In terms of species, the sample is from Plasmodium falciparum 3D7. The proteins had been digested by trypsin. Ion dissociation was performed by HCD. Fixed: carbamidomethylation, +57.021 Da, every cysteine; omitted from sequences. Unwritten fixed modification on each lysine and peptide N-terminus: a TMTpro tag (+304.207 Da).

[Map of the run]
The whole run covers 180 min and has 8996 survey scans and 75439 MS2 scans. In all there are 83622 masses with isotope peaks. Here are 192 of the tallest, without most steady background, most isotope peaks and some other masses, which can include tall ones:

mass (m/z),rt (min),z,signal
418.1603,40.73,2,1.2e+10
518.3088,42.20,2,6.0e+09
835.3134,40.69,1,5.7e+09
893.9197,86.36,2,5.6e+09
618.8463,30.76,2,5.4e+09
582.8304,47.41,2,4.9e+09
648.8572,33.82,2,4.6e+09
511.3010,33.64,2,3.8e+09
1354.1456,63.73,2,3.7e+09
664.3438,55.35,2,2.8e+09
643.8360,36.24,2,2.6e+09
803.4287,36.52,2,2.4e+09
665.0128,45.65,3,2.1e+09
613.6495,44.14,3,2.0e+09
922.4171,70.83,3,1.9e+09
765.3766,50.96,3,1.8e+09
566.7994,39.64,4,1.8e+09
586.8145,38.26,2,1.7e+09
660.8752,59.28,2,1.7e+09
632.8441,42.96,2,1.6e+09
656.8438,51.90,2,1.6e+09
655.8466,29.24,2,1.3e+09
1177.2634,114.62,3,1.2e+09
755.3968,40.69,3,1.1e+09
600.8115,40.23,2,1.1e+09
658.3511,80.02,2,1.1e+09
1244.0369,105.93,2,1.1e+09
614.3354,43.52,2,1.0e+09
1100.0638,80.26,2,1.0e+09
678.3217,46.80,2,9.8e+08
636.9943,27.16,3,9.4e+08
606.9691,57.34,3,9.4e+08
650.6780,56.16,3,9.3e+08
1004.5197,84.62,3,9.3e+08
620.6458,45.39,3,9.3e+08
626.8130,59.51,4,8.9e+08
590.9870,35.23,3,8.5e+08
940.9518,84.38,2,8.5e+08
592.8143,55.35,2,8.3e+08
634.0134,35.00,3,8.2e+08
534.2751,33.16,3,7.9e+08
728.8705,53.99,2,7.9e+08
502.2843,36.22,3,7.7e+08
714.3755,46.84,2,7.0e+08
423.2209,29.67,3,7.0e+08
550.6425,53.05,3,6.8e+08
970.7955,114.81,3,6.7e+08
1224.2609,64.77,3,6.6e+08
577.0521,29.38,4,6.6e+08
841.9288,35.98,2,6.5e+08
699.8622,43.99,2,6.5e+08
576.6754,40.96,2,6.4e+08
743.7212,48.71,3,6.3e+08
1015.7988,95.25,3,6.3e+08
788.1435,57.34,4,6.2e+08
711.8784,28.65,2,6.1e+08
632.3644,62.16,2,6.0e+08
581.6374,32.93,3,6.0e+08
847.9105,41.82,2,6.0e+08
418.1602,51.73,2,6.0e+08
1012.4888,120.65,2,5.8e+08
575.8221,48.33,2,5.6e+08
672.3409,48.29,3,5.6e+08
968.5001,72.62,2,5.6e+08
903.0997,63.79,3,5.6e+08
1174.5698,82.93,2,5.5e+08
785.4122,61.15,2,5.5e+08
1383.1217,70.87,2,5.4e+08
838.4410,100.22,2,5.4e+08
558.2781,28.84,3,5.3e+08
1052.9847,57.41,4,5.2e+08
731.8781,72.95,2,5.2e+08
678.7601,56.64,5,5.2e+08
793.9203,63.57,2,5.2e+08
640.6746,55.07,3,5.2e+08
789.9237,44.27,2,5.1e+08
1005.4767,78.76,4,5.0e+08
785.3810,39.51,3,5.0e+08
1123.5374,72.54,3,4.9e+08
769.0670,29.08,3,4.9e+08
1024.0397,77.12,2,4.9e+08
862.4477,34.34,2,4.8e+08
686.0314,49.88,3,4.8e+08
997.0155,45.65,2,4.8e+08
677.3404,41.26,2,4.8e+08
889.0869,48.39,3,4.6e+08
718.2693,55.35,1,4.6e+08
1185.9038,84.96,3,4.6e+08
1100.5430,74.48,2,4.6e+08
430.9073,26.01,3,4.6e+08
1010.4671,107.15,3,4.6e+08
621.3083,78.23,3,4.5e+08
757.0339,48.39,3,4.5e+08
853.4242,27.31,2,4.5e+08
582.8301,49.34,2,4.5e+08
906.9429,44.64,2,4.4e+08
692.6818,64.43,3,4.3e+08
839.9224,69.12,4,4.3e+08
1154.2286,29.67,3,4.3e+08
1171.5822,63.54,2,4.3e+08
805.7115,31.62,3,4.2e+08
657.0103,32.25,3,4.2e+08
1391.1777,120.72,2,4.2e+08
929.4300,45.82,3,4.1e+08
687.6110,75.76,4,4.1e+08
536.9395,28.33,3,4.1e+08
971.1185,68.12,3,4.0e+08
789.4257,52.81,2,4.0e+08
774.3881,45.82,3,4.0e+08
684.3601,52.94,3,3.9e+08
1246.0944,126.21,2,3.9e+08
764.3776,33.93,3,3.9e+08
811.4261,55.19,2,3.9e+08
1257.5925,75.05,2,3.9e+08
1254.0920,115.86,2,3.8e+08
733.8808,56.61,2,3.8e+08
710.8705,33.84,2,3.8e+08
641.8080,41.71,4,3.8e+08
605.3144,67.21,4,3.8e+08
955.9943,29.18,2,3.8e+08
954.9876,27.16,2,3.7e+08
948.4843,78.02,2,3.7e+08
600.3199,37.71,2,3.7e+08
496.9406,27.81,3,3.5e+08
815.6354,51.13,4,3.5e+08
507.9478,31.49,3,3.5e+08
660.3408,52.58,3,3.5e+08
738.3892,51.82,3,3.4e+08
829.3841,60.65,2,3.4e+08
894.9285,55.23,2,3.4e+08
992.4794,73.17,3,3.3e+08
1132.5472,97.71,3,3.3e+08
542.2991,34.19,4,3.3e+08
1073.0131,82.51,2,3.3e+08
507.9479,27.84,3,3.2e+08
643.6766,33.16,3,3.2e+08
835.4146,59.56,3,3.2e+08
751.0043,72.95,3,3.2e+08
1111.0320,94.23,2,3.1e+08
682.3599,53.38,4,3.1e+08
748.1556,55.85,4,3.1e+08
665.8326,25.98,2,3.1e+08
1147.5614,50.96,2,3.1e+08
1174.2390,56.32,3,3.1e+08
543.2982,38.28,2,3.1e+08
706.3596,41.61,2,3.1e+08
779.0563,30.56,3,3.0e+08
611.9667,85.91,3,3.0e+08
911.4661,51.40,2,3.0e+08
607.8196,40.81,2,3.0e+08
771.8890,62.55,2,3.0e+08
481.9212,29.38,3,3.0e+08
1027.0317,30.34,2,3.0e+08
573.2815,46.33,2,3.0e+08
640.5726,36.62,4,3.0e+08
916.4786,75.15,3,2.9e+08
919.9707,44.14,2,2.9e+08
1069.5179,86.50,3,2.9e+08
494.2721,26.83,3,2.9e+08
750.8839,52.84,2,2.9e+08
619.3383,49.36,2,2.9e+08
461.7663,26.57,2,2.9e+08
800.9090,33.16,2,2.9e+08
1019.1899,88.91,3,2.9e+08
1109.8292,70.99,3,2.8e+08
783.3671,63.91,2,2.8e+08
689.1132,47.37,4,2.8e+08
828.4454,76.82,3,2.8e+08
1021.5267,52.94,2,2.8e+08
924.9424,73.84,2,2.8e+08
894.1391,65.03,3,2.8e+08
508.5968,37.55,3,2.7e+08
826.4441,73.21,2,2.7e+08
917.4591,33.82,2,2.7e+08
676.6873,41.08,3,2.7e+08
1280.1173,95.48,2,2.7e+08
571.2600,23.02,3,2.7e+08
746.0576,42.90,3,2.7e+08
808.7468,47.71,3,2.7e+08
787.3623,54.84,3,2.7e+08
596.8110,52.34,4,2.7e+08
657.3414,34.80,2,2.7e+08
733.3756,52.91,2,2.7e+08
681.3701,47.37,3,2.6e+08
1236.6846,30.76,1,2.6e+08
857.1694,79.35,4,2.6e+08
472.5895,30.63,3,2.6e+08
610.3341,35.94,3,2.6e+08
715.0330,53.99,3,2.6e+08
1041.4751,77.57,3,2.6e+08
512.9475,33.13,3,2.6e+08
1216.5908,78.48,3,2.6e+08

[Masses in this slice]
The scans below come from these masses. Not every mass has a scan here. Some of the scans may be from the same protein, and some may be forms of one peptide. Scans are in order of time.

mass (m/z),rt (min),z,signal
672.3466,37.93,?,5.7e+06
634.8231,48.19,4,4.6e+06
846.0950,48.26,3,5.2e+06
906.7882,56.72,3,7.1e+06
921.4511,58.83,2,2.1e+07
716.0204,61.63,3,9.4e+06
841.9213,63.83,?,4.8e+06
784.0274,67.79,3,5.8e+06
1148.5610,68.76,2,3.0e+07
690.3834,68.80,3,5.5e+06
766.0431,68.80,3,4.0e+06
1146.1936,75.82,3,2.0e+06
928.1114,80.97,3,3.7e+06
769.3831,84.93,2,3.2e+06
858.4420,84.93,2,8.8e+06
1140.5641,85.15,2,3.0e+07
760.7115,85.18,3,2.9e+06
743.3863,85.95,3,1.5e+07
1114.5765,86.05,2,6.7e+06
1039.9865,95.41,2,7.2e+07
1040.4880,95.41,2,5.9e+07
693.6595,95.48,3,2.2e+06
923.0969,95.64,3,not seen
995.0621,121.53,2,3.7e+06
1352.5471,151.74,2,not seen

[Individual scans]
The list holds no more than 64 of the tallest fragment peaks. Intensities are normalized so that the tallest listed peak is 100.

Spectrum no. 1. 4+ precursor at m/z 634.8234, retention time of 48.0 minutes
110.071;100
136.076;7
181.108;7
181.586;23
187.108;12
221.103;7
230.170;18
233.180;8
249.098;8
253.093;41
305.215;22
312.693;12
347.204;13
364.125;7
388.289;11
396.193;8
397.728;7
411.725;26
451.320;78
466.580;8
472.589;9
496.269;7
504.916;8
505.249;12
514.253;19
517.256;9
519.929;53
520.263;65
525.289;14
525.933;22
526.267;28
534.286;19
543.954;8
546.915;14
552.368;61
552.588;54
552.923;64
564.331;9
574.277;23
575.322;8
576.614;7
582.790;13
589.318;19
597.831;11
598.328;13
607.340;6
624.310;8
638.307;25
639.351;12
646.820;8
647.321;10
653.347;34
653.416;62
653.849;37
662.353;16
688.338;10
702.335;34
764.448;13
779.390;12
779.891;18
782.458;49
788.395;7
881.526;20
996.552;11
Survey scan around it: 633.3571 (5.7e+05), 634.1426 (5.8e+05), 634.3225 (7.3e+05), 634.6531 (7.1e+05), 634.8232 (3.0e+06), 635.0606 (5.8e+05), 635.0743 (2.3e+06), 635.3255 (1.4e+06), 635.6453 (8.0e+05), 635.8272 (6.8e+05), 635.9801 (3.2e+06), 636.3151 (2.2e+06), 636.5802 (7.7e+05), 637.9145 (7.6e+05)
Marked peaks:
* 110.071 = imm(H)
* 136.076 = imm(Y)
* 253.093 = internal-HD
* 305.215 = tag ion
* 312.693 = b2^2
* 347.204 = b3-H3PO4^2
* 396.193 = b3^2
* 411.725 = b4-H3PO4^2
* 451.320 = y1
* 517.256 = b5^2
* 525.289 = b6-H3PO4^2
* 552.368 = y2
* 552.588 = b10^3
* 552.923 = b10^3+i
* 574.277 = b6^2
* 589.318 = b7-H3PO4^2
* 638.307 = b7^2
* 653.347 = b8-H3PO4^2
* 653.416 = y3
* 653.849 = b8-H3PO4^2+i
* 702.335 = b8^2
* 764.448 = y4-H2O
* 779.390 = b10-H3PO4^2
* 779.891 = b10-H3PO4^2+i
* 782.458 = y4
* 881.526 = y5
* 996.552 = y6
Match: YRS(ph)ELNQQHDVETTK - 99%
From: 40S ribosomal protein S6 (PF3D7_1342000, Q8IDR9)

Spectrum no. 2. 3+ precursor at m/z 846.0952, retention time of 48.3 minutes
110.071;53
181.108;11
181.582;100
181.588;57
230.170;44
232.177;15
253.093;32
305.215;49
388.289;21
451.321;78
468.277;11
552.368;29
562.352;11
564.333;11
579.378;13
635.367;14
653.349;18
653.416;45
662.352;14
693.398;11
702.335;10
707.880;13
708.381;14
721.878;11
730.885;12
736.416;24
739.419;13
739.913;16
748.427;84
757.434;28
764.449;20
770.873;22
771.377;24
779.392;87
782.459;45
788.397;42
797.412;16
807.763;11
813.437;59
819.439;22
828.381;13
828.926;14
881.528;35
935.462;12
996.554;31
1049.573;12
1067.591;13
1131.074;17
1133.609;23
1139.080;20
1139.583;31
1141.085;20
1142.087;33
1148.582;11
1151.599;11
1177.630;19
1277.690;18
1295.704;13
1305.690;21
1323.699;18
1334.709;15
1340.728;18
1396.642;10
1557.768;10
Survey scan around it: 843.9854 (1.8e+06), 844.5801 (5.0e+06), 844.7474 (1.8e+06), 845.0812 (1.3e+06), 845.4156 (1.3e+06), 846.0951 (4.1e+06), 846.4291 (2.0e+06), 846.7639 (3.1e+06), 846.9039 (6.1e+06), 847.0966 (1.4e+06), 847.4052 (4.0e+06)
The same neutral mass as scan 1, in a different charge state and at about the same time. The peaks in common include that scan's b8^2, y1, y2, y3, y4, y5 and y6.
Marked peaks:
* 110.071 = imm(H)
* 253.093 = internal-HD
* 305.215 = tag ion
* 451.321 = y1
* 468.277 = b1
* 552.368 = y2
* 653.349 = b8-H3PO4^2
* 653.416 = y3
* 693.398 = b3-H3PO4
* 702.335 = b8^2
* 721.878 = b9-H3PO4^2
* 764.449 = y4-H2O
* 770.873 = b9^2
* 771.377 = b9^2+i
* 779.392 = b10-H3PO4^2
* 782.459 = y4
* 813.437 = precursor-H3PO4^3
* 828.381 = b10^2
* 828.926 = b11-H3PO4^2
* 881.528 = y5
* 996.554 = y6
* 1049.573 = b6-H3PO4
* 1133.609 = y7
* 1177.630 = b7-H3PO4
* 1305.690 = b8-H3PO4
* 1557.768 = b10-H3PO4
Match: YRS(ph)ELNQQHDVETTK - 99%
From: 40S ribosomal protein S6 (PF3D7_1342000, Q8IDR9)

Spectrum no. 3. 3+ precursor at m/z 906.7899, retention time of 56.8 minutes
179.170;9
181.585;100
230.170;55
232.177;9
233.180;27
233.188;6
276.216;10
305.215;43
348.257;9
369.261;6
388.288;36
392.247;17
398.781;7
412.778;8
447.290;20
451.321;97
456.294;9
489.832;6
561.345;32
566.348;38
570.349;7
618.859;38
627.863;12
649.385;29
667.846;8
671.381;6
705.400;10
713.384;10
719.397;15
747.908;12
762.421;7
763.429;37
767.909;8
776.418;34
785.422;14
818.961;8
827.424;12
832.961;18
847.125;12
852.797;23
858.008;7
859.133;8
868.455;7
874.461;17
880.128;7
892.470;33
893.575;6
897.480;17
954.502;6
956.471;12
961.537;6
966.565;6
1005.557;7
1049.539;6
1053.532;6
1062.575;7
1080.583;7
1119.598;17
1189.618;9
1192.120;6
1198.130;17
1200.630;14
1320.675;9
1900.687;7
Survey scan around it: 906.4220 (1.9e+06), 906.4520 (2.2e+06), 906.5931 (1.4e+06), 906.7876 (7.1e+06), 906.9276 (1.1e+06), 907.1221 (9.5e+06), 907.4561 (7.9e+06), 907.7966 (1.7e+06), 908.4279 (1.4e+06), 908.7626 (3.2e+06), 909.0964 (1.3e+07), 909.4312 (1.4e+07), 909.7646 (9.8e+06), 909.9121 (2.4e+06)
Marked peaks:
* 305.215 = tag ion
* 392.247 = b1
* 412.778 = b2^2
* 447.290 = b3-H3PO4^2
* 451.321 = y1
* 561.345 = b5-H3PO4^2
* 566.348 = y2
* 618.859 = b6-H3PO4^2
* 649.385 = y3-CH4SO
* 667.846 = b6^2
* 713.384 = y3
* 719.397 = b8-H3PO4^2
* 747.908 = b9-H3PO4^2
* 763.429 = y4-CH4SO
* 776.418 = b10-H3PO4^2
* 827.424 = y4
* 832.961 = b11-H3PO4^2
* 892.470 = y5-CH4SO
* 893.575 = b3-H3PO4
* 897.480 = b12-H3PO4^2
* 954.502 = b13-H3PO4^2
* 956.471 = y5
* 1005.557 = y6-CH4SO
* 1062.575 = y7-CH4SO
* 1119.598 = y8-CH4SO
* 1320.675 = y10-CH4SO
Match: SKS(ph)LDDSNGGIENM(ox)DK - 95%
From: Phosphatidate cytidylyltransferase (PF3D7_1409900, Q8ILZ6)

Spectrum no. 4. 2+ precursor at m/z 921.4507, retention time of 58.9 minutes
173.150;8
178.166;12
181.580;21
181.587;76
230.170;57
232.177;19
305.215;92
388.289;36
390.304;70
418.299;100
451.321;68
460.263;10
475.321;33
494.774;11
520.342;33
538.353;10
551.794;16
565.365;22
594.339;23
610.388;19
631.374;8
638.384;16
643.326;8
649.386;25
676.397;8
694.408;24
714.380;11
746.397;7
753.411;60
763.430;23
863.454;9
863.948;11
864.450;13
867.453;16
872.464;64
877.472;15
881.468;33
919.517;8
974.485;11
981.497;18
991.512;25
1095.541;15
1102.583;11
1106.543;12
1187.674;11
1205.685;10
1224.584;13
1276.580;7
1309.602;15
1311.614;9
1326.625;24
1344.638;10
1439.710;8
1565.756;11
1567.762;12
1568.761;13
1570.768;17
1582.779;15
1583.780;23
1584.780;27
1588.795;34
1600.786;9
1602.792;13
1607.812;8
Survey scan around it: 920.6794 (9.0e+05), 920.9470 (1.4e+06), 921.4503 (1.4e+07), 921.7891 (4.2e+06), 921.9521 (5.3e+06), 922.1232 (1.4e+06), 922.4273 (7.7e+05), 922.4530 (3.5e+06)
Marked peaks:
* 305.215 = tag ion
* 390.304 = a1
* 418.299 = b1
* 451.321 = y1
* 475.321 = b2
* 520.342 = y2-H3PO4
* 610.388 = a3
* 638.384 = b3
* 649.386 = y3-H3PO4
* 753.411 = b4
* 763.430 = y4-H3PO4
* 867.453 = b5
* 872.464 = precursor-H3PO4^2
* 877.472 = y5-H3PO4
* 981.497 = b6
* 991.512 = y6-H3PO4
* 1095.541 = b7
* 1106.543 = y7-H3PO4
* 1224.584 = b8
* 1326.625 = y9-H3PO4
Match: IGYDNNNES(ph)K - 99%
From: Phosphoinositide-binding protein, putative (PF3D7_0720700, Q8IBP4)

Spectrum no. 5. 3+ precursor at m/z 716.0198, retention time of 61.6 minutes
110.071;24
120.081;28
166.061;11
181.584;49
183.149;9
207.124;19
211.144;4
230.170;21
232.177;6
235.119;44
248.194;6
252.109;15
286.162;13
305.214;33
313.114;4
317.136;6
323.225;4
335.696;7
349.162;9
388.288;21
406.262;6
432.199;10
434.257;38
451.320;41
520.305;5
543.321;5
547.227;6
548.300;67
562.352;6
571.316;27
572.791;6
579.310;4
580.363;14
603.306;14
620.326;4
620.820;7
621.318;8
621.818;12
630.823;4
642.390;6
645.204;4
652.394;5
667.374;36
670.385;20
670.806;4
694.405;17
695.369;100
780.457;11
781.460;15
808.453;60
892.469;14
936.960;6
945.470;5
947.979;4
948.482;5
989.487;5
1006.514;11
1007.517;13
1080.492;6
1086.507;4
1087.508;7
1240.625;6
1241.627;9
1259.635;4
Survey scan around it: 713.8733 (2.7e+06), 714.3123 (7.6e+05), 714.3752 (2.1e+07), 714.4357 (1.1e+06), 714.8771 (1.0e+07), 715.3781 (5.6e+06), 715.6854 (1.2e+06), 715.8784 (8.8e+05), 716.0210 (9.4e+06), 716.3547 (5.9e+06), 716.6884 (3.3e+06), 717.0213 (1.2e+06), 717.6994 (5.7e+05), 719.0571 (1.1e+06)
Marked peaks:
* 110.071 = imm(H)
* 120.081 = imm(F)
* 183.149 = internal-IP-CO
* 207.124 = internal-PH-CO
* 211.144 = internal-IP
* 235.119 = internal-PH
* 252.109 = internal-HN
* 305.214 = tag ion
* 349.162 = internal-PHN
* 406.262 = a1
* 434.257 = b1
* 451.320 = y1
* 520.305 = a2
* 548.300 = b2
* 562.352 = y2-H2O
* 580.363 = y2
* 620.326 = b8-H3PO4^2
* 620.820 = y8-H3PO4^2
* 621.318 = y8-H3PO4^2+i
* 621.818 = y8-H3PO4^2+2i
* 645.204 = internal-PHNT(ph)D
* 667.374 = a3
* 694.405 = y3
* 695.369 = b3
* 780.457 = a4
* 808.453 = b4
* 892.469 = y5-H3PO4
* 1006.514 = y6-H3PO4
* 1007.517 = y6-H3PO4+i
* 1240.625 = y8-H3PO4
* 1241.627 = y8-H3PO4+i
Match: ENFIPHNT(ph)DNEK - 99%
From: Gamma-tubulin complex component, putative (PF3D7_0933500, Q8I2I3)

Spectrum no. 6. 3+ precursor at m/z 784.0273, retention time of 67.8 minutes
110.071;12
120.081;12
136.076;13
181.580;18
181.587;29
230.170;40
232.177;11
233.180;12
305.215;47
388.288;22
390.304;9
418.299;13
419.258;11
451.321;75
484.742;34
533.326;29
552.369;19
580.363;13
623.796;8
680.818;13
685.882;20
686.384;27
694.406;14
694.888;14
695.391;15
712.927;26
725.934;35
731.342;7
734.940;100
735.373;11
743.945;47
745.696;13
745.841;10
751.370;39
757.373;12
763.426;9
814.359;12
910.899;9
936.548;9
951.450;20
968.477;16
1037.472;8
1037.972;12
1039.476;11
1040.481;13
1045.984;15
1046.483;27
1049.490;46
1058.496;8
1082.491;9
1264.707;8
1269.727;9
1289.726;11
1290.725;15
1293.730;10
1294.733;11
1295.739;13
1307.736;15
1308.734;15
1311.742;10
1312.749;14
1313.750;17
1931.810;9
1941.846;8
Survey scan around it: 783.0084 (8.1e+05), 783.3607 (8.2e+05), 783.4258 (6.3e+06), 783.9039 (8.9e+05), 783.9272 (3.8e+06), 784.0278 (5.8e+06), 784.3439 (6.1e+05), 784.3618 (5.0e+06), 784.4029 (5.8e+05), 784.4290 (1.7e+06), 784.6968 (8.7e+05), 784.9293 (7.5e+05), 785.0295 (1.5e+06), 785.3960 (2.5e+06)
Marked peaks:
* 120.081 = imm(F)
* 136.076 = imm(Y)
* 305.215 = tag ion
* 419.258 = b1
* 451.321 = y1
* 484.742 = b5^2
* 580.363 = y2
* 623.796 = b7^2
* 680.818 = b8^2
* 694.406 = y3
* 751.370 = precursor-H3PO4^3
* 763.426 = y4-H3PO4
* 951.450 = b5-NH3
* 968.477 = b5
* 1082.491 = b6-NH3
* 1931.810 = y12
Match: NYRDDMFNES(ph)NEK - 99%
From: Phosphoinositide-binding protein, putative (PF3D7_0720700, Q8IBP4)

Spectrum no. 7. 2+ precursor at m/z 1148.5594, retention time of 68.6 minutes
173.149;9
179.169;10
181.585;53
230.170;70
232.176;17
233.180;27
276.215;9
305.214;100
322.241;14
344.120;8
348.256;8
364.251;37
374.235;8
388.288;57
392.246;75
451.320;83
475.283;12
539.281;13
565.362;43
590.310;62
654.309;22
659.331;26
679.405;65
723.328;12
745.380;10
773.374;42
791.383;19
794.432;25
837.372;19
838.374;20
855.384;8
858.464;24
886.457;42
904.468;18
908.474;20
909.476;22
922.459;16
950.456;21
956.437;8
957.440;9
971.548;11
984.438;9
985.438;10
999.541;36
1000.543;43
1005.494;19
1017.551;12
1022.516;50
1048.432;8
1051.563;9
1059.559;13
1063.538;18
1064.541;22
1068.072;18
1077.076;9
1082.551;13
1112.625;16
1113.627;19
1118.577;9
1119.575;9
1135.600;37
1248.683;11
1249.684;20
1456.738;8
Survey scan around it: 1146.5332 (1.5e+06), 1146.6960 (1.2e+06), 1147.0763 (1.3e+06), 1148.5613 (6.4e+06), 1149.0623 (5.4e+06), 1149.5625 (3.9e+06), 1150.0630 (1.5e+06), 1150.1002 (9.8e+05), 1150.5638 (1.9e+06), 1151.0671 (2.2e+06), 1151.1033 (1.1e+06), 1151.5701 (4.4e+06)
Marked peaks:
* 305.214 = tag ion
* 344.120 = internal-NND
* 364.251 = a1
* 392.246 = b1
* 451.320 = y1
* 475.283 = b2-CH4SO
* 539.281 = b2
* 565.362 = y2
* 590.310 = b3-CH4SO
* 654.309 = b3
* 679.405 = y3
* 723.328 = b4-H3PO4
* 794.432 = y4
* 837.372 = b5-H3PO4
* 838.374 = b5-H3PO4+i
* 908.474 = y5
* 909.476 = y5+i
* 950.456 = b6-H3PO4
* 984.438 = b6-CH4SO
* 985.438 = b6-CH4SO+i
* 1005.494 = y6-NH3
* 1022.516 = y6
* 1048.432 = b6
* 1063.538 = b7-H3PO4
* 1064.541 = b7-H3PO4+i
* 1118.577 = y7-NH3
* 1119.575 = y7-NH3+i
* 1135.600 = y7
* 1248.683 = y8
Match: SM(ox)DS(ph)NIIINNDNNK - 99%
From: Phosphoinositide-binding protein, putative (PF3D7_0720700, Q8IBP4)

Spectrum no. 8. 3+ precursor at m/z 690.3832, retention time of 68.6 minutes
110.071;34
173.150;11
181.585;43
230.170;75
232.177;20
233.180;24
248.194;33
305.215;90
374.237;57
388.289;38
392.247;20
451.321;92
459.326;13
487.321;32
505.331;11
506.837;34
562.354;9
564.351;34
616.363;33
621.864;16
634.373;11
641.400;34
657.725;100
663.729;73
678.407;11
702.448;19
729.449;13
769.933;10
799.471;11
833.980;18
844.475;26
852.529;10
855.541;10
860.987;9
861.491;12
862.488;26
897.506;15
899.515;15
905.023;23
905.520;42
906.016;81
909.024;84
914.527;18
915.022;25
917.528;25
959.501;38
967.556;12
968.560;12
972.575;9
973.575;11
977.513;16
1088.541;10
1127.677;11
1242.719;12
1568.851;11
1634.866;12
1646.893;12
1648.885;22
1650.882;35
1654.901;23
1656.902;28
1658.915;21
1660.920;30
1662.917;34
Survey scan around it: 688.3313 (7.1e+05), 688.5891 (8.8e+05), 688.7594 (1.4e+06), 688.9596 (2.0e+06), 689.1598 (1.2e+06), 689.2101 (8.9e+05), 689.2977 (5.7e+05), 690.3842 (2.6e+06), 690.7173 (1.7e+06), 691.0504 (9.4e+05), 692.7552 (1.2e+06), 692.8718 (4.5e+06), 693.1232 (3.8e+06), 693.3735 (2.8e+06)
Marked peaks:
* 305.215 = tag ion
* 451.321 = y1
* 487.321 = b2-H3PO4
* 506.837 = y3^2
* 564.351 = y4^2
* 616.363 = b3-H3PO4
* 621.864 = y5^2
* 657.725 = precursor-H3PO4^3
* 678.407 = y6^2
* 729.449 = b4-H3PO4
* 799.471 = y8^2
* 844.475 = b5-H3PO4
* 959.501 = b6-H3PO4
* 1088.541 = b7-H3PO4
* 1242.719 = y5
Match: S(ph)IEIDDEKK - 99%
From: 40S ribosomal protein S6 (PF3D7_1342000, Q8IDR9)

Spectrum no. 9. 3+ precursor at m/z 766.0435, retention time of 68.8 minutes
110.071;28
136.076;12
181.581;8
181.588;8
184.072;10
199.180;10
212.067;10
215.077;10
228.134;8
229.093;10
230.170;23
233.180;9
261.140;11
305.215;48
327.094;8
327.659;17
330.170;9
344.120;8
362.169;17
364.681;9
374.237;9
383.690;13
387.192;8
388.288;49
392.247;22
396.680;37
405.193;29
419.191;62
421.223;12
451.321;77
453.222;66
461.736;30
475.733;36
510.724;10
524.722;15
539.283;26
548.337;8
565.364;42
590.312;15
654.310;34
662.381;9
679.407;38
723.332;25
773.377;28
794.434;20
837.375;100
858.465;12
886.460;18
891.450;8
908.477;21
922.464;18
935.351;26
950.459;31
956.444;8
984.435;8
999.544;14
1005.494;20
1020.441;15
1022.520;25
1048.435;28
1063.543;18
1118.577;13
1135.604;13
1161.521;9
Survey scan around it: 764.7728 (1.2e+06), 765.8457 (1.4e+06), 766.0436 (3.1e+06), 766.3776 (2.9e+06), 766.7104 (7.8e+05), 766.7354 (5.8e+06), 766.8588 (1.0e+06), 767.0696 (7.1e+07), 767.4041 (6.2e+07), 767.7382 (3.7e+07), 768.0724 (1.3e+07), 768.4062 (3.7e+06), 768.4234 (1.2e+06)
The same neutral mass as scan 7, in a different charge state and at about the same time. The peaks in common include that scan's b6, y1, y2, y3, y4, y5, y6 and y7.
Marked peaks:
* 228.134 = internal-NI
* 229.093 = internal-NN
* 305.215 = tag ion
* 344.120 = internal-NND
* 392.247 = b1
* 451.321 = y1
* 539.283 = b2
* 548.337 = y2-NH3
* 565.364 = y2
* 590.312 = b3-CH4SO
* 654.310 = b3
* 662.381 = y3-NH3
* 679.407 = y3
* 723.332 = b4-H3PO4
* 794.434 = y4
* 837.375 = b5-H3PO4
* 891.450 = y5-NH3
* 908.477 = y5
* 935.351 = b5
* 950.459 = b6-H3PO4
* 984.435 = b6-CH4SO
* 1005.494 = y6-NH3
* 1020.441 = a6
* 1022.520 = y6
* 1048.435 = b6
* 1063.543 = b7-H3PO4
* 1118.577 = y7-NH3
* 1135.604 = y7
* 1161.521 = b7
Match: SM(ox)DS(ph)NIIINNDNNK - 99%
From: Phosphoinositide-binding protein, putative (PF3D7_0720700, Q8IBP4)

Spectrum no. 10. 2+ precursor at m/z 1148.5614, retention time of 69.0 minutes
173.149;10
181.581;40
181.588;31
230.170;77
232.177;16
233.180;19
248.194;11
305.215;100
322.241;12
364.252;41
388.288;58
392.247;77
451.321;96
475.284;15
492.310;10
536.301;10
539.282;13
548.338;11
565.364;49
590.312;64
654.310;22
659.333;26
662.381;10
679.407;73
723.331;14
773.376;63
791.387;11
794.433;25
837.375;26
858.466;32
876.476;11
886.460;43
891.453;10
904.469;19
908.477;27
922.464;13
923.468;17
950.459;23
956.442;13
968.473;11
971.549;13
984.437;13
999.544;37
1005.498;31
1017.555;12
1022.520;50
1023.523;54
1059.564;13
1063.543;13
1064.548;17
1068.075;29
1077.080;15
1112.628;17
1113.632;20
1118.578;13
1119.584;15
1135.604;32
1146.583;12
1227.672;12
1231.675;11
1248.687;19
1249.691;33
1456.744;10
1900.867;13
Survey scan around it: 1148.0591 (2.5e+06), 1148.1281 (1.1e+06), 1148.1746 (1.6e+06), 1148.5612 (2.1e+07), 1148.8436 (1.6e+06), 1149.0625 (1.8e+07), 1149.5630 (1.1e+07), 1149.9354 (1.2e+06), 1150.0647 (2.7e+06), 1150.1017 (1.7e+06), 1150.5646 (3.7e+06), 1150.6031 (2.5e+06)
Same neutral mass as scan 9, in a different charge state and at about the same time. Shared peaks include scan 9's b3, y1, y2, y3, y4, y5, y6 and y7.
Marked peaks:
* 305.215 = tag ion
* 364.252 = a1
* 392.247 = b1
* 451.321 = y1
* 475.284 = b2-CH4SO
* 539.282 = b2
* 548.338 = y2-NH3
* 565.364 = y2
* 590.312 = b3-CH4SO
* 654.310 = b3
* 662.381 = y3-NH3
* 679.407 = y3
* 723.331 = b4-H3PO4
* 794.433 = y4
* 837.375 = b5-H3PO4
* 891.453 = y5-NH3
* 908.477 = y5
* 950.459 = b6-H3PO4
* 984.437 = b6-CH4SO
* 1005.498 = y6-NH3
* 1022.520 = y6
* 1023.523 = y6+i
* 1063.543 = b7-H3PO4
* 1064.548 = b7-H3PO4+i
* 1118.578 = y7-NH3
* 1119.584 = y7-NH3+i
* 1135.604 = y7
* 1248.687 = y8
Match: SM(ox)DS(ph)NIIINNDNNK - 99%
From: Phosphoinositide-binding protein, putative (PF3D7_0720700, Q8IBP4)

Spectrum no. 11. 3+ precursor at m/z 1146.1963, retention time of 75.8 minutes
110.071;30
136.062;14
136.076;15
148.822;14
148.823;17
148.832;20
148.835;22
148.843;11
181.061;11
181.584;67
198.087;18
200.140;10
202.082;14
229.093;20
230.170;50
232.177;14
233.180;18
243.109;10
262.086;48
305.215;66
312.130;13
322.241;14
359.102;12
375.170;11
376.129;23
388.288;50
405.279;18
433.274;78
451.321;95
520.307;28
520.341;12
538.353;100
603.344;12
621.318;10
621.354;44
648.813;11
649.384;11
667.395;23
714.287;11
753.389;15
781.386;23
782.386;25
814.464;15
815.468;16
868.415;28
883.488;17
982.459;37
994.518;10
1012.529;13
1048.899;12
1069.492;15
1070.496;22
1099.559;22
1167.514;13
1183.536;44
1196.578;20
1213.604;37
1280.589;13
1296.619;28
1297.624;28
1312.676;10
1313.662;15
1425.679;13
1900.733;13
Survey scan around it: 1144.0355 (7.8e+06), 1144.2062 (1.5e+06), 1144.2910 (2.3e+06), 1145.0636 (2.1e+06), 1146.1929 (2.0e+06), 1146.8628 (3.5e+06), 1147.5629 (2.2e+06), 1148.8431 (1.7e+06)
Marked peaks:
* 202.082 = internal-SN
* 229.093 = internal-NN
* 243.109 = internal-QN
* 262.086 = internal-TC
* 305.215 = tag ion
* 375.170 = internal-M(ox)NL
* 376.129 = internal-NNM(ox)
* 405.279 = a1
* 433.274 = b1
* 451.321 = y1
* 520.307 = b2
* 520.341 = y2-H2O
* 538.353 = y2
* 603.344 = b3-H2O
* 621.354 = b3
* 649.384 = y3-H2O
* 667.395 = y3
* 753.389 = a4
* 781.386 = b4
* 814.464 = y4
* 868.415 = b5
* 883.488 = y5-H3PO4
* 982.459 = b6
* 1012.529 = y6-H3PO4
* 1069.492 = b7
* 1099.559 = y7-H3PO4
* 1183.536 = b8
* 1213.604 = y8-H3PO4
* 1296.619 = b9
* 1297.624 = b9+i
* 1312.676 = y9-H3PO4
Match: QSTCSNSNLQNNM(ox)NLVNSES(ph)FESK - 98%
From: Phosphatidate cytidylyltransferase (PF3D7_1409900, Q8ILZ6)

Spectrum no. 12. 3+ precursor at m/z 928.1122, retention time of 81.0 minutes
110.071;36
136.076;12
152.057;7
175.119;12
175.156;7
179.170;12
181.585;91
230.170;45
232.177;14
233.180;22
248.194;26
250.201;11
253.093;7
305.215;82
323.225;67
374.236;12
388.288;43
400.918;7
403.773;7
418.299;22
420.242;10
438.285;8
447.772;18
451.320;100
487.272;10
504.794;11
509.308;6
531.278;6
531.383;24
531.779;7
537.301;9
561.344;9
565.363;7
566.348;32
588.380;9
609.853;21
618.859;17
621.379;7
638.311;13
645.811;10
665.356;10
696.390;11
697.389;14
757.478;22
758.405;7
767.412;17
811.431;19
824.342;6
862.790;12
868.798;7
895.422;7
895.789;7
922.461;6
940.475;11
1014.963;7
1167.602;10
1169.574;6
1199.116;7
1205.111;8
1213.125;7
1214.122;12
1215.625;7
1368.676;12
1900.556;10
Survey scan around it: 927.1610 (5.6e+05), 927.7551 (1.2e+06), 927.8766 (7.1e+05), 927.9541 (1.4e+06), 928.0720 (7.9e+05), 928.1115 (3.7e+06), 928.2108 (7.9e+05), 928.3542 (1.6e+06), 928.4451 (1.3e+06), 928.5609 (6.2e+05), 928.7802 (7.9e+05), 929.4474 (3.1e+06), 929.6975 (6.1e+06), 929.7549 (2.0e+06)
Marked peaks:
* 305.215 = tag ion
* 403.773 = b2-H3PO4^2
* 451.320 = y1
* 487.272 = b3-H2O^2
* 561.344 = b5-H3PO4^2
* 566.348 = y2
* 618.859 = b6-H3PO4^2
* 697.389 = y3
* 811.431 = y4
* 922.461 = y5-H2O
* 940.475 = y5
* 1167.602 = y8
Match: S(ph)KSLDDS(ph)NGGIENMDK - 80% / S(ph)KS(ph)LDDSNGGIENMDK - 15%
From: Phosphatidate cytidylyltransferase (PF3D7_1409900, Q8ILZ6)

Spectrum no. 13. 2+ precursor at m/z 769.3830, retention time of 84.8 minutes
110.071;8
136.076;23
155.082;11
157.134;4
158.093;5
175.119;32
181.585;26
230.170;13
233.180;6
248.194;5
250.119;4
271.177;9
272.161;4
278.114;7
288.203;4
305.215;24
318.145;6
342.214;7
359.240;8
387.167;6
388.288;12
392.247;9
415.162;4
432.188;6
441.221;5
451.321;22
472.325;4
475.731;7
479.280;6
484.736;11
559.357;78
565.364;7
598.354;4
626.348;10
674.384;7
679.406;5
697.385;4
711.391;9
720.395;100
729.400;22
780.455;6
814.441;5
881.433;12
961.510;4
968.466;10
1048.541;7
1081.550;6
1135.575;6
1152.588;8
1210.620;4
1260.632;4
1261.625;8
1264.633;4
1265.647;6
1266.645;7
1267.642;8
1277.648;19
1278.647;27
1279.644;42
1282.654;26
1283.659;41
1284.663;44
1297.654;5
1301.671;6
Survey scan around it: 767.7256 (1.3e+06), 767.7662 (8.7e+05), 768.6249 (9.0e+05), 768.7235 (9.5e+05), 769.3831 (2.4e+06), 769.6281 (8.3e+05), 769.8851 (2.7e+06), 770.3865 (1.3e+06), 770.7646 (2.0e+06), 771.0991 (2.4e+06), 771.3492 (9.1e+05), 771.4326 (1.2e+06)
Marked peaks:
* 158.093 = y1-NH3
* 175.119 = y1
* 271.177 = y2-NH3
* 272.161 = internal-SLA
* 288.203 = y2
* 305.215 = tag ion
* 342.214 = y3-NH3
* 359.240 = y3
* 392.247 = b1
* 472.325 = y4
* 479.280 = b2
* 559.357 = y5
* 598.354 = a3
* 626.348 = b3
* 674.384 = y6
* 697.385 = b4
* 720.395 = precursor-H3PO4^2
* 814.441 = y8-H3PO4
* 881.433 = b6-H3PO4
* 961.510 = y9-H3PO4
* 968.466 = b7-H3PO4
* 1048.541 = y10-H3PO4
* 1081.550 = b8-H3PO4
* 1152.588 = b9-H3PO4
Match: SSFAS(ph)DSLAIR - 99%
From: Phosphoinositide-binding protein, putative (PF3D7_0720700, Q8IBP4)

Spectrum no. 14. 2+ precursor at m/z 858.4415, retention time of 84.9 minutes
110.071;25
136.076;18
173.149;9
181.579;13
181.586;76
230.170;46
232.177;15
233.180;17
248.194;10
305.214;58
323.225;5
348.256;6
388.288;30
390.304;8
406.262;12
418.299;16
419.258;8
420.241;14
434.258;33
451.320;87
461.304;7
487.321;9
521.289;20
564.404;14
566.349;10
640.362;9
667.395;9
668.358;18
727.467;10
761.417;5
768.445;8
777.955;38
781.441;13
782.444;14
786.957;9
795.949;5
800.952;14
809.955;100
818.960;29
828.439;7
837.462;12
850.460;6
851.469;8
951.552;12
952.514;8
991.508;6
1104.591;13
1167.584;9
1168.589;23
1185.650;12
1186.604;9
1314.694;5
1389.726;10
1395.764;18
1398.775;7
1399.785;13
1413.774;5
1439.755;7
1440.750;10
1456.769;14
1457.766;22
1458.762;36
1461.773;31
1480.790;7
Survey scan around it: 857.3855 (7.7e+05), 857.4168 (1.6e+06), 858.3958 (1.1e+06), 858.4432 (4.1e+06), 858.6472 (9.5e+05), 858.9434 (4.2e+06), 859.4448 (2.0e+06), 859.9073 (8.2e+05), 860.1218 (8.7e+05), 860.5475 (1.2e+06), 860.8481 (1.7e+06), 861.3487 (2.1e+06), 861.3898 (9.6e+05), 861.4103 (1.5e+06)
Marked peaks:
* 305.214 = tag ion
* 406.262 = a1
* 434.258 = b1
* 451.320 = y1
* 521.289 = b2
* 566.349 = y2
* 640.362 = a3
* 667.395 = y3
* 668.358 = b3
* 768.445 = y4
* 781.441 = b4
* 837.462 = y5-H3PO4
* 850.460 = b5-H3PO4
* 1167.584 = b8-H3PO4
Match: ESFLS(ph)TTDK - 98%
From: Phosphoinositide-binding protein, putative (PF3D7_0720700, Q8IBP4)

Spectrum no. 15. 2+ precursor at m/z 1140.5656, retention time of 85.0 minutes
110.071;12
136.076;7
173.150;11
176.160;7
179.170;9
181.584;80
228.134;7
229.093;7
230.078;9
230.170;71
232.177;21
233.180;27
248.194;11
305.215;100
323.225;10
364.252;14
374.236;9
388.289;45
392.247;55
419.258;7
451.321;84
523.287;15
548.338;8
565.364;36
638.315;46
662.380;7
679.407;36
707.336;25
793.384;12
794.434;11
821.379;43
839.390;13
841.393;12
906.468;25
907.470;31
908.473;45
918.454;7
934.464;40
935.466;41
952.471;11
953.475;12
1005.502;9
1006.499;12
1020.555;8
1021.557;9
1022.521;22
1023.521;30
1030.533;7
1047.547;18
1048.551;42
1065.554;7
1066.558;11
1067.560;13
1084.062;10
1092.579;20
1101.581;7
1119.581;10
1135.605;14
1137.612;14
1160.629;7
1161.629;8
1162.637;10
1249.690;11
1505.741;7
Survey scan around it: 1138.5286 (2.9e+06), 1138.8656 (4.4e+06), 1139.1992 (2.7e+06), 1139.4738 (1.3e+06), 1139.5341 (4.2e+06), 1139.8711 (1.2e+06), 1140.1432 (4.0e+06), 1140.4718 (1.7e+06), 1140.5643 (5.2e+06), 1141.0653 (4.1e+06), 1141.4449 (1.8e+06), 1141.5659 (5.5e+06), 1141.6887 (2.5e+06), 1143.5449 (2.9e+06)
Against scan 7, the neutral mass is about 15.99 Da lighter. Recurring here: scan 7's b1, y1, y2, y3, y4, y5, y6 and y7. Moved by the same mass: that scan's b2 to 523.287, b3 to 638.315.
Marked peaks:
* 305.215 = tag ion
* 364.252 = a1
* 392.247 = b1
* 451.321 = y1
* 523.287 = b2
* 548.338 = y2-NH3
* 565.364 = y2
* 638.315 = b3
* 662.380 = y3-NH3
* 679.407 = y3
* 707.336 = b4-H3PO4
* 794.434 = y4
* 821.379 = b5-H3PO4
* 908.473 = y5
* 934.464 = b6-H3PO4
* 935.466 = b6-H3PO4+i
* 1005.502 = y6-NH3
* 1022.521 = y6
* 1047.547 = b7-H3PO4
* 1135.605 = y7
* 1160.629 = b8-H3PO4
* 1161.629 = b8-H3PO4+i
* 1162.637 = b8-H3PO4+2i
Match: SMDS(ph)NIIINNDNNK - 99%
From: Phosphoinositide-binding protein, putative (PF3D7_0720700, Q8IBP4)

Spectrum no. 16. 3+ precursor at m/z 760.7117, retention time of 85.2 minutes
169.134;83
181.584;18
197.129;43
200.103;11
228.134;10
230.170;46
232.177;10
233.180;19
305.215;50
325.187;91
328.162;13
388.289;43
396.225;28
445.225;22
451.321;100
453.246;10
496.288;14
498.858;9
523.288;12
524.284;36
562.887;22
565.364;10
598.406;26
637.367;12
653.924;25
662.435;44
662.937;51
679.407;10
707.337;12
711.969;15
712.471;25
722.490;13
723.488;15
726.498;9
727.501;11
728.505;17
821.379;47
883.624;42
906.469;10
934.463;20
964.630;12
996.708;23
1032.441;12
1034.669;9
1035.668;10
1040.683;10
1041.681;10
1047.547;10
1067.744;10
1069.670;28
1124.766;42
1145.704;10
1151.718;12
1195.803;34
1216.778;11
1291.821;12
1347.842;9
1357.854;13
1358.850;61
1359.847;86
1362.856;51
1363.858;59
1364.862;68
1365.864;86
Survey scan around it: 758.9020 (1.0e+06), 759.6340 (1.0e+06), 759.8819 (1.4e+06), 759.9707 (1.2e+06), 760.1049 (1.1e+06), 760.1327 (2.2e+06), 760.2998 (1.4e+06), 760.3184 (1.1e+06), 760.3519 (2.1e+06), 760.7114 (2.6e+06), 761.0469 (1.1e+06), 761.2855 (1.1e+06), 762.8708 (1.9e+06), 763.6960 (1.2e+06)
The same neutral mass as scan 15, at another charge and at about the same time. Shared peaks include that scan's b2, y1, y2 and y3.
Marked peaks:
* 305.215 = tag ion
* 451.321 = y1
* 523.288 = b2
* 565.364 = y2
* 679.407 = y3
* 707.337 = b4-H3PO4
* 821.379 = b5-H3PO4
* 934.463 = b6-H3PO4
* 1032.441 = b6
* 1047.547 = b7-H3PO4
Match: SMDS(ph)NIIINNDNNK - 90%
From: Phosphoinositide-binding protein, putative (PF3D7_0720700, Q8IBP4)

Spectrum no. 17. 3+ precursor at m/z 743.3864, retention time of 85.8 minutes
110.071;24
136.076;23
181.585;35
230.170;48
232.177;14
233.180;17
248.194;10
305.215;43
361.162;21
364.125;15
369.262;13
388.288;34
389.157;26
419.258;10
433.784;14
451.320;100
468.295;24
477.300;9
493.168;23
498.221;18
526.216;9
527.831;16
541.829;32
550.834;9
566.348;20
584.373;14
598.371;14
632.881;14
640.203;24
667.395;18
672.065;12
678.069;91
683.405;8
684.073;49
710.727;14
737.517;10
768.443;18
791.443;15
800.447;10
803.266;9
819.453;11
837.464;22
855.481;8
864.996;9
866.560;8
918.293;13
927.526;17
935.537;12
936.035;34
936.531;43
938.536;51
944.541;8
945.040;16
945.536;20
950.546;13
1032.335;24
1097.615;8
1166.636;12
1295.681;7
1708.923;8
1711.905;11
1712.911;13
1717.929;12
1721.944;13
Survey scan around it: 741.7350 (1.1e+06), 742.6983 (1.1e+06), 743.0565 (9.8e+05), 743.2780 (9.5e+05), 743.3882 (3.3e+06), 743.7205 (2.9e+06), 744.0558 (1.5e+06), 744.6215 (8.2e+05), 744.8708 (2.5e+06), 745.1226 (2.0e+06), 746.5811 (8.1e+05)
Relative to scan 14, this peptide measures about 512.27 Da heavier. The peaks in common include that scan's y1, y2, y3 and y4.
Marked peaks:
* 305.215 = tag ion
* 369.262 = b1^2
* 433.784 = b2^2
* 451.320 = y1
* 468.295 = b3-H3PO4^2
* 541.829 = b4-H3PO4^2
* 566.348 = y2
* 598.371 = b5-H3PO4^2
* 667.395 = y3
* 710.727 = precursor-H3PO4^3
* 737.517 = b1
* 768.443 = y4
* 837.464 = y5-H3PO4
* 866.560 = b2
* 950.546 = y6-H3PO4
* 1097.615 = y7-H3PO4
Match: KES(ph)FLS(ph)TTDK - 98%
From: Phosphoinositide-binding protein, putative (PF3D7_0720700, Q8IBP4)

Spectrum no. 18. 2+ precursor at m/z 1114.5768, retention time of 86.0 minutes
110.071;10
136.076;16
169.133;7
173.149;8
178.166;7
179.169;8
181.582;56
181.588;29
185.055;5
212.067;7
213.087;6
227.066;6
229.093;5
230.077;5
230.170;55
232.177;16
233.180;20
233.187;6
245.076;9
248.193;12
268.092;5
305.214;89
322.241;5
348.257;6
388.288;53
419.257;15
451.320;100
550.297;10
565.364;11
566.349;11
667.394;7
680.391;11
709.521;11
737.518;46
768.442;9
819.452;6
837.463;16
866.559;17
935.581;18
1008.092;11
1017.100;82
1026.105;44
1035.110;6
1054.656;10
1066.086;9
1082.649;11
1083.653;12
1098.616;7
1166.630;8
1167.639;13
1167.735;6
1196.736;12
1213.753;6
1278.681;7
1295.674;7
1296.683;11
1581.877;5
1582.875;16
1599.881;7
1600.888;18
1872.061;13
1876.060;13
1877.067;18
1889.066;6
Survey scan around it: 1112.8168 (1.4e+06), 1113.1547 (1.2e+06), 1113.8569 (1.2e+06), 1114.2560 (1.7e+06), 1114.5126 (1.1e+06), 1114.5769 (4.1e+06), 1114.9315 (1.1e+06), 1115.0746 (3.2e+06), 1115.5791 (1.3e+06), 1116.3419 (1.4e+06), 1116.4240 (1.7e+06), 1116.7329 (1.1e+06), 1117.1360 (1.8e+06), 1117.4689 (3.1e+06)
Same neutral mass as scan 17, at another charge and at about the same time. Recurring here: scan 17's b1, b2, y1, y2, y3 and y4.
Marked peaks:
* 305.214 = tag ion
* 451.320 = y1
* 566.349 = y2
* 667.394 = y3
* 709.521 = a1
* 737.518 = b1
* 768.442 = y4
* 837.463 = y5-H3PO4
* 866.559 = b2
* 935.581 = b3-H3PO4
* 1082.649 = b4-H3PO4
* 1083.653 = b4-H3PO4+i
Match: KES(ph)FLS(ph)TTDK - 98%
From: Phosphoinositide-binding protein, putative (PF3D7_0720700, Q8IBP4)

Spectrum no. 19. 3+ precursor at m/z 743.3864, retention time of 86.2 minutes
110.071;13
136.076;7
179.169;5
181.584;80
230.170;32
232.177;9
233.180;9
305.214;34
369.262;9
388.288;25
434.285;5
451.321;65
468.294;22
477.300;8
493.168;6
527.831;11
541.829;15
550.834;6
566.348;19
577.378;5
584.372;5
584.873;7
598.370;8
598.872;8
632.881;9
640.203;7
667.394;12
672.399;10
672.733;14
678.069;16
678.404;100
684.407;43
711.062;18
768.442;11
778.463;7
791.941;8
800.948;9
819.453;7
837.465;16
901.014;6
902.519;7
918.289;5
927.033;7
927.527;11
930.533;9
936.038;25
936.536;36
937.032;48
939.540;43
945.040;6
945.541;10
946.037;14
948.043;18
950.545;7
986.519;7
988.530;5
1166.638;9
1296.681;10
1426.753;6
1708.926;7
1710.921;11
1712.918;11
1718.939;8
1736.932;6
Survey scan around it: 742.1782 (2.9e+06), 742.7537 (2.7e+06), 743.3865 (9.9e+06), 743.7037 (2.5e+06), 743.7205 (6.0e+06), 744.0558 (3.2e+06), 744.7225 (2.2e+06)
The same precursor as scan 17 and at about the same time. The peaks in common include that scan's b1^2, y1, y2, y3 and y4.
Marked peaks:
* 305.214 = tag ion
* 369.262 = b1^2
* 451.321 = y1
* 468.294 = b3-H3PO4^2
* 541.829 = b4-H3PO4^2
* 566.348 = y2
* 598.370 = b5-H3PO4^2
* 598.872 = b5-H3PO4^2+i
* 667.394 = y3
* 768.442 = y4
* 837.465 = y5-H3PO4
* 950.545 = y6-H3PO4
Match: KES(ph)FLS(ph)TTDK - 95%
From: Phosphoinositide-binding protein, putative (PF3D7_0720700, Q8IBP4)

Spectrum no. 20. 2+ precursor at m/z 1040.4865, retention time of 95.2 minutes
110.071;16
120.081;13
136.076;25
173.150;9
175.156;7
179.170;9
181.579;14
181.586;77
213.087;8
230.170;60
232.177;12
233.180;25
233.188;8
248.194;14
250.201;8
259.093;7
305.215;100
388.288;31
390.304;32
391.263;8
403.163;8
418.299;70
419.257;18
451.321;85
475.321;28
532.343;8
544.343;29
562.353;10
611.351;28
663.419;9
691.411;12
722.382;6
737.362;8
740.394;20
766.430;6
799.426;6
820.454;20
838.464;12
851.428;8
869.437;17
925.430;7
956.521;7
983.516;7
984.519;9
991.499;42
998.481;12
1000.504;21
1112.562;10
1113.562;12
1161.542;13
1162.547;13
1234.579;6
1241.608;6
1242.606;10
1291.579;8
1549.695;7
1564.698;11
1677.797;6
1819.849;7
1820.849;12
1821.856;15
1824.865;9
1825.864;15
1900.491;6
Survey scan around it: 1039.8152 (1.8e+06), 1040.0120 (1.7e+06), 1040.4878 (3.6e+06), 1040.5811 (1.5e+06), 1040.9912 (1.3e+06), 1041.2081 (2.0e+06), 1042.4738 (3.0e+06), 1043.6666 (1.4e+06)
Marked peaks:
* 120.081 = imm(F)
* 136.076 = imm(Y)
* 305.215 = tag ion
* 390.304 = a1
* 418.299 = b1
* 451.321 = y1
* 475.321 = b2
* 544.343 = b3-H3PO4
* 611.351 = y2
* 691.411 = b4-H3PO4
* 722.382 = y3-H2O
* 740.394 = y3
* 820.454 = b5-H3PO4
* 851.428 = y4-H2O
* 869.437 = y4
* 983.516 = b6-H3PO4
* 984.519 = b6-H3PO4+i
* 998.481 = y5
* 1112.562 = b7-H3PO4
* 1113.562 = b7-H3PO4+i
* 1161.542 = y6
* 1162.547 = y6+i
* 1241.608 = b8-H3PO4
* 1242.606 = b8-H3PO4+i
Match: LGS(ph)FEYEEECK selected as M+1 - 99%
From: Phosphatidate cytidylyltransferase (PF3D7_1409900, Q8ILZ6)

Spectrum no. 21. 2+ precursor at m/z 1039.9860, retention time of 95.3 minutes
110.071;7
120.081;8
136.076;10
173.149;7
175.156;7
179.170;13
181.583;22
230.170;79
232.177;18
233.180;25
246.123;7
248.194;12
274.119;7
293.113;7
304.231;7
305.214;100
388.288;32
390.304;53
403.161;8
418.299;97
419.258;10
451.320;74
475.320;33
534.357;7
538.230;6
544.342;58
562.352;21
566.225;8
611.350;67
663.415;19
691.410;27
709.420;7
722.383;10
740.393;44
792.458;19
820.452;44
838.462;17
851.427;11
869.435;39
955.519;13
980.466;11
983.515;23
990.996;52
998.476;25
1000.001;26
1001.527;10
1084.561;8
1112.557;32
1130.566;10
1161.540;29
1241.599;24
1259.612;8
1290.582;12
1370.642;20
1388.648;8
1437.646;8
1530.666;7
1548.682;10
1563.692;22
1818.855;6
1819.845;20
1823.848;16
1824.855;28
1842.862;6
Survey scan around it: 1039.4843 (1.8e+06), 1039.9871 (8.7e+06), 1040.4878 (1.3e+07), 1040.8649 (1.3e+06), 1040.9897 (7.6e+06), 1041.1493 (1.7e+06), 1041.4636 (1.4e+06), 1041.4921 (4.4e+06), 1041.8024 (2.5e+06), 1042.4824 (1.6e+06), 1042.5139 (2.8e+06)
Marked peaks:
* 120.081 = imm(F)
* 136.076 = imm(Y)
* 293.113 = internal-EY
* 305.214 = tag ion
* 390.304 = a1
* 418.299 = b1
* 451.320 = y1
* 475.320 = b2
* 544.342 = b3-H3PO4
* 611.350 = y2
* 691.410 = b4-H3PO4
* 722.383 = y3-H2O
* 740.393 = y3
* 820.452 = b5-H3PO4
* 851.427 = y4-H2O
* 869.435 = y4
* 980.466 = y5-H2O
* 983.515 = b6-H3PO4
* 990.996 = precursor-H3PO4^2
* 998.476 = y5
* 1112.557 = b7-H3PO4
* 1161.540 = y6
* 1241.599 = b8-H3PO4
* 1290.582 = y7
* 1370.642 = b9-H3PO4
* 1437.646 = y8
* 1530.666 = b10-H3PO4
* 1563.692 = y10-H3PO4
Match: LGS(ph)FEYEEECK - 99%
From: Phosphatidate cytidylyltransferase (PF3D7_1409900, Q8ILZ6)

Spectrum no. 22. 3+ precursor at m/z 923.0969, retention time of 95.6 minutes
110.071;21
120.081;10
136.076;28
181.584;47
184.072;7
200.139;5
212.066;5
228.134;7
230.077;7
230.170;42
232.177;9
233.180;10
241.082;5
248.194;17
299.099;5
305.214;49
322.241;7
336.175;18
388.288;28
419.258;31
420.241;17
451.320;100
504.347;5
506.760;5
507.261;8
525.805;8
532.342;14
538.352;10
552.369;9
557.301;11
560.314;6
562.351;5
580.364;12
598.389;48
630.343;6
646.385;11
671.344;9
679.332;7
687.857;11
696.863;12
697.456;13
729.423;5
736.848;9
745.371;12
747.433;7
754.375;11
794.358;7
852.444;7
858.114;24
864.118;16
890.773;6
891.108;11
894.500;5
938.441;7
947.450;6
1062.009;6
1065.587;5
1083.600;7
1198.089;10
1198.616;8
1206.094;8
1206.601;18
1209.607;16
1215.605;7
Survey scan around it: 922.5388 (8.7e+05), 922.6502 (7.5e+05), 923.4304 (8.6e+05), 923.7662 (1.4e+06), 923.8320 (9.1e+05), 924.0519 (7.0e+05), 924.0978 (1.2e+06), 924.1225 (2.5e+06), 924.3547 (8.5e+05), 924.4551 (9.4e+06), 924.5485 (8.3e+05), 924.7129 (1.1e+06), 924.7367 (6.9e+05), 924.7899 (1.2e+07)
Marked peaks: none made
Match: no reliable match

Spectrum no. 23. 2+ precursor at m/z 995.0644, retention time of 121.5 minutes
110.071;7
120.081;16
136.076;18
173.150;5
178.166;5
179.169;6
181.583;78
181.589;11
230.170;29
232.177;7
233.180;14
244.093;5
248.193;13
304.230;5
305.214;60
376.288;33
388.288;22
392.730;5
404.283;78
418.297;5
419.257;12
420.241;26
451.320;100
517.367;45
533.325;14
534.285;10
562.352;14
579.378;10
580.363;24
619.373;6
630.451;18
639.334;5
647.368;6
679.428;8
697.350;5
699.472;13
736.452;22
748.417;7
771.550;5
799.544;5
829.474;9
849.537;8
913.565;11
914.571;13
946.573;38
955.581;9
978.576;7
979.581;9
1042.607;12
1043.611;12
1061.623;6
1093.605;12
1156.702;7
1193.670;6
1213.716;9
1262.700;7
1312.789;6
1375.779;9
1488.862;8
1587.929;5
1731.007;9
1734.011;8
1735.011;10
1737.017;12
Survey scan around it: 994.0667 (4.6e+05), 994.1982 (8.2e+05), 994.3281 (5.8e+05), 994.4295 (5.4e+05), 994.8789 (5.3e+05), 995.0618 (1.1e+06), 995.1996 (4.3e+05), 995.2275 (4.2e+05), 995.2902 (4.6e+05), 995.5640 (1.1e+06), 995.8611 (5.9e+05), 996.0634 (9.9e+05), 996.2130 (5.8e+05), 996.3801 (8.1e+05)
Marked peaks:
* 305.214 = tag ion
* 376.288 = a1
* 404.283 = b1
* 451.320 = y1
* 517.367 = b2
* 562.352 = y2-H2O
* 580.363 = y2
* 630.451 = b3
* 679.428 = y3
* 699.472 = b4-H3PO4
* 736.452 = y4
* 849.537 = y5
* 913.565 = b6-H3PO4
* 978.576 = y6
* 979.581 = y6+i
* 1042.607 = b7-H3PO4
* 1043.611 = b7-H3PO4+i
* 1093.605 = y7
Match: VILS(ph)VDEIGVEK - 99%
From: Phosphoinositide-binding protein, putative (PF3D7_0720700, Q8IBP4)

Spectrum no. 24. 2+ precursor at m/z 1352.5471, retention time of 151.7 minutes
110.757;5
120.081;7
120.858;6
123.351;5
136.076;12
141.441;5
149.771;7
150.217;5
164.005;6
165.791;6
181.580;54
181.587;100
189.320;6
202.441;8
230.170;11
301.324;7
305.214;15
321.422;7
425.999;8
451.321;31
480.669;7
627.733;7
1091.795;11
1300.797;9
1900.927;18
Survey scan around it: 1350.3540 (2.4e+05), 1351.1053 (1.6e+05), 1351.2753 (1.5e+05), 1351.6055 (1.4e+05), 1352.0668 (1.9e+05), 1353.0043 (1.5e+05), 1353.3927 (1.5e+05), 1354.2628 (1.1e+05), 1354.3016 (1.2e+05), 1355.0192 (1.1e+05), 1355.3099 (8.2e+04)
Marked peaks: none made
Match: no reliable match

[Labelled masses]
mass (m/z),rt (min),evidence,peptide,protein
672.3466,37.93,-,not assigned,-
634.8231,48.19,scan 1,YRS(ph)ELNQQHDVETTK,40S ribosomal protein S6 (Q8IDR9)
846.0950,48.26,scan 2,YRS(ph)ELNQQHDVETTK,40S ribosomal protein S6 (Q8IDR9)
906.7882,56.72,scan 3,SKS(ph)LDDSNGGIENM(ox)DK,Phosphatidate cytidylyltransferase (Q8ILZ6)
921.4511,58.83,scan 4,IGYDNNNES(ph)K,"Phosphoinositide-binding protein, putative (Q8IBP4)"
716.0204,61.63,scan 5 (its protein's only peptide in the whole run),ENFIPHNT(ph)DNEK,"Gamma-tubulin complex component, putative (Q8I2I3) (rests on one peptide)"
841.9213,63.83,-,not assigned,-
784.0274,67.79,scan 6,NYRDDMFNES(ph)NEK,"Phosphoinositide-binding protein, putative (Q8IBP4)"
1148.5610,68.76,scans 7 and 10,SM(ox)DS(ph)NIIINNDNNK,"Phosphoinositide-binding protein, putative (Q8IBP4)"
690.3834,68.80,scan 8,S(ph)IEIDDEKK,40S ribosomal protein S6 (Q8IDR9)
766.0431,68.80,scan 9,SM(ox)DS(ph)NIIINNDNNK,"Phosphoinositide-binding protein, putative (Q8IBP4)"
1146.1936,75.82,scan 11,QSTCSNSNLQNNM(ox)NLVNSES(ph)FESK,Phosphatidate cytidylyltransferase (Q8ILZ6)
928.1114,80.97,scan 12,S(ph)KSLDDS(ph)NGGIENMDK (site uncertain),Phosphatidate cytidylyltransferase (Q8ILZ6)
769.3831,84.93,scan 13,SSFAS(ph)DSLAIR,"Phosphoinositide-binding protein, putative (Q8IBP4)"
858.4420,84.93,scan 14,ESFLS(ph)TTDK,"Phosphoinositide-binding protein, putative (Q8IBP4)"
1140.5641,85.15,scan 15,SMDS(ph)NIIINNDNNK,"Phosphoinositide-binding protein, putative (Q8IBP4)"
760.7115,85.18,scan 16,SMDS(ph)NIIINNDNNK,"Phosphoinositide-binding protein, putative (Q8IBP4)"
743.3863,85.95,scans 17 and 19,KES(ph)FLS(ph)TTDK,"Phosphoinositide-binding protein, putative (Q8IBP4)"
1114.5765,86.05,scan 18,KES(ph)FLS(ph)TTDK,"Phosphoinositide-binding protein, putative (Q8IBP4)"
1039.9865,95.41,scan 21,LGS(ph)FEYEEECK,Phosphatidate cytidylyltransferase (Q8ILZ6)
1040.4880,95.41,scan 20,LGS(ph)FEYEEECK selected as M+1,Phosphatidate cytidylyltransferase (Q8ILZ6)
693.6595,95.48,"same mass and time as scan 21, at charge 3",LGS(ph)FEYEEECK,Phosphatidate cytidylyltransferase (Q8ILZ6)
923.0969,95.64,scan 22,not assigned,-
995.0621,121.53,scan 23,VILS(ph)VDEIGVEK,"Phosphoinositide-binding protein, putative (Q8IBP4)"
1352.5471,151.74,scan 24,not assigned,-

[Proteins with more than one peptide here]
- Scans 1, 2 and 8: 2 peptides of 40S ribosomal protein S6 (PF3D7_1342000, Q8IDR9). These scans cover residues 15-23 and 215-229 of its 306 residues.
- Scans 3, 11, 12, 20 and 21: 3 peptides of Phosphatidate cytidylyltransferase (PF3D7_1409900, Q8ILZ6). These scans cover residues 54-69, 152-162 and 234-257 of its 667 residues.
- Scans 4, 6, 7, 9, 10, 13, 14, 15, 16, 17, 18, 19 and 23: 7 peptides of Phosphoinositide-binding protein, putative (PF3D7_0720700, Q8IBP4). These scans cover residues 953-966, 1058-1068, 1169-1178, 1228-1237, 1805-1816 and 1845-1857 of its 2166 residues.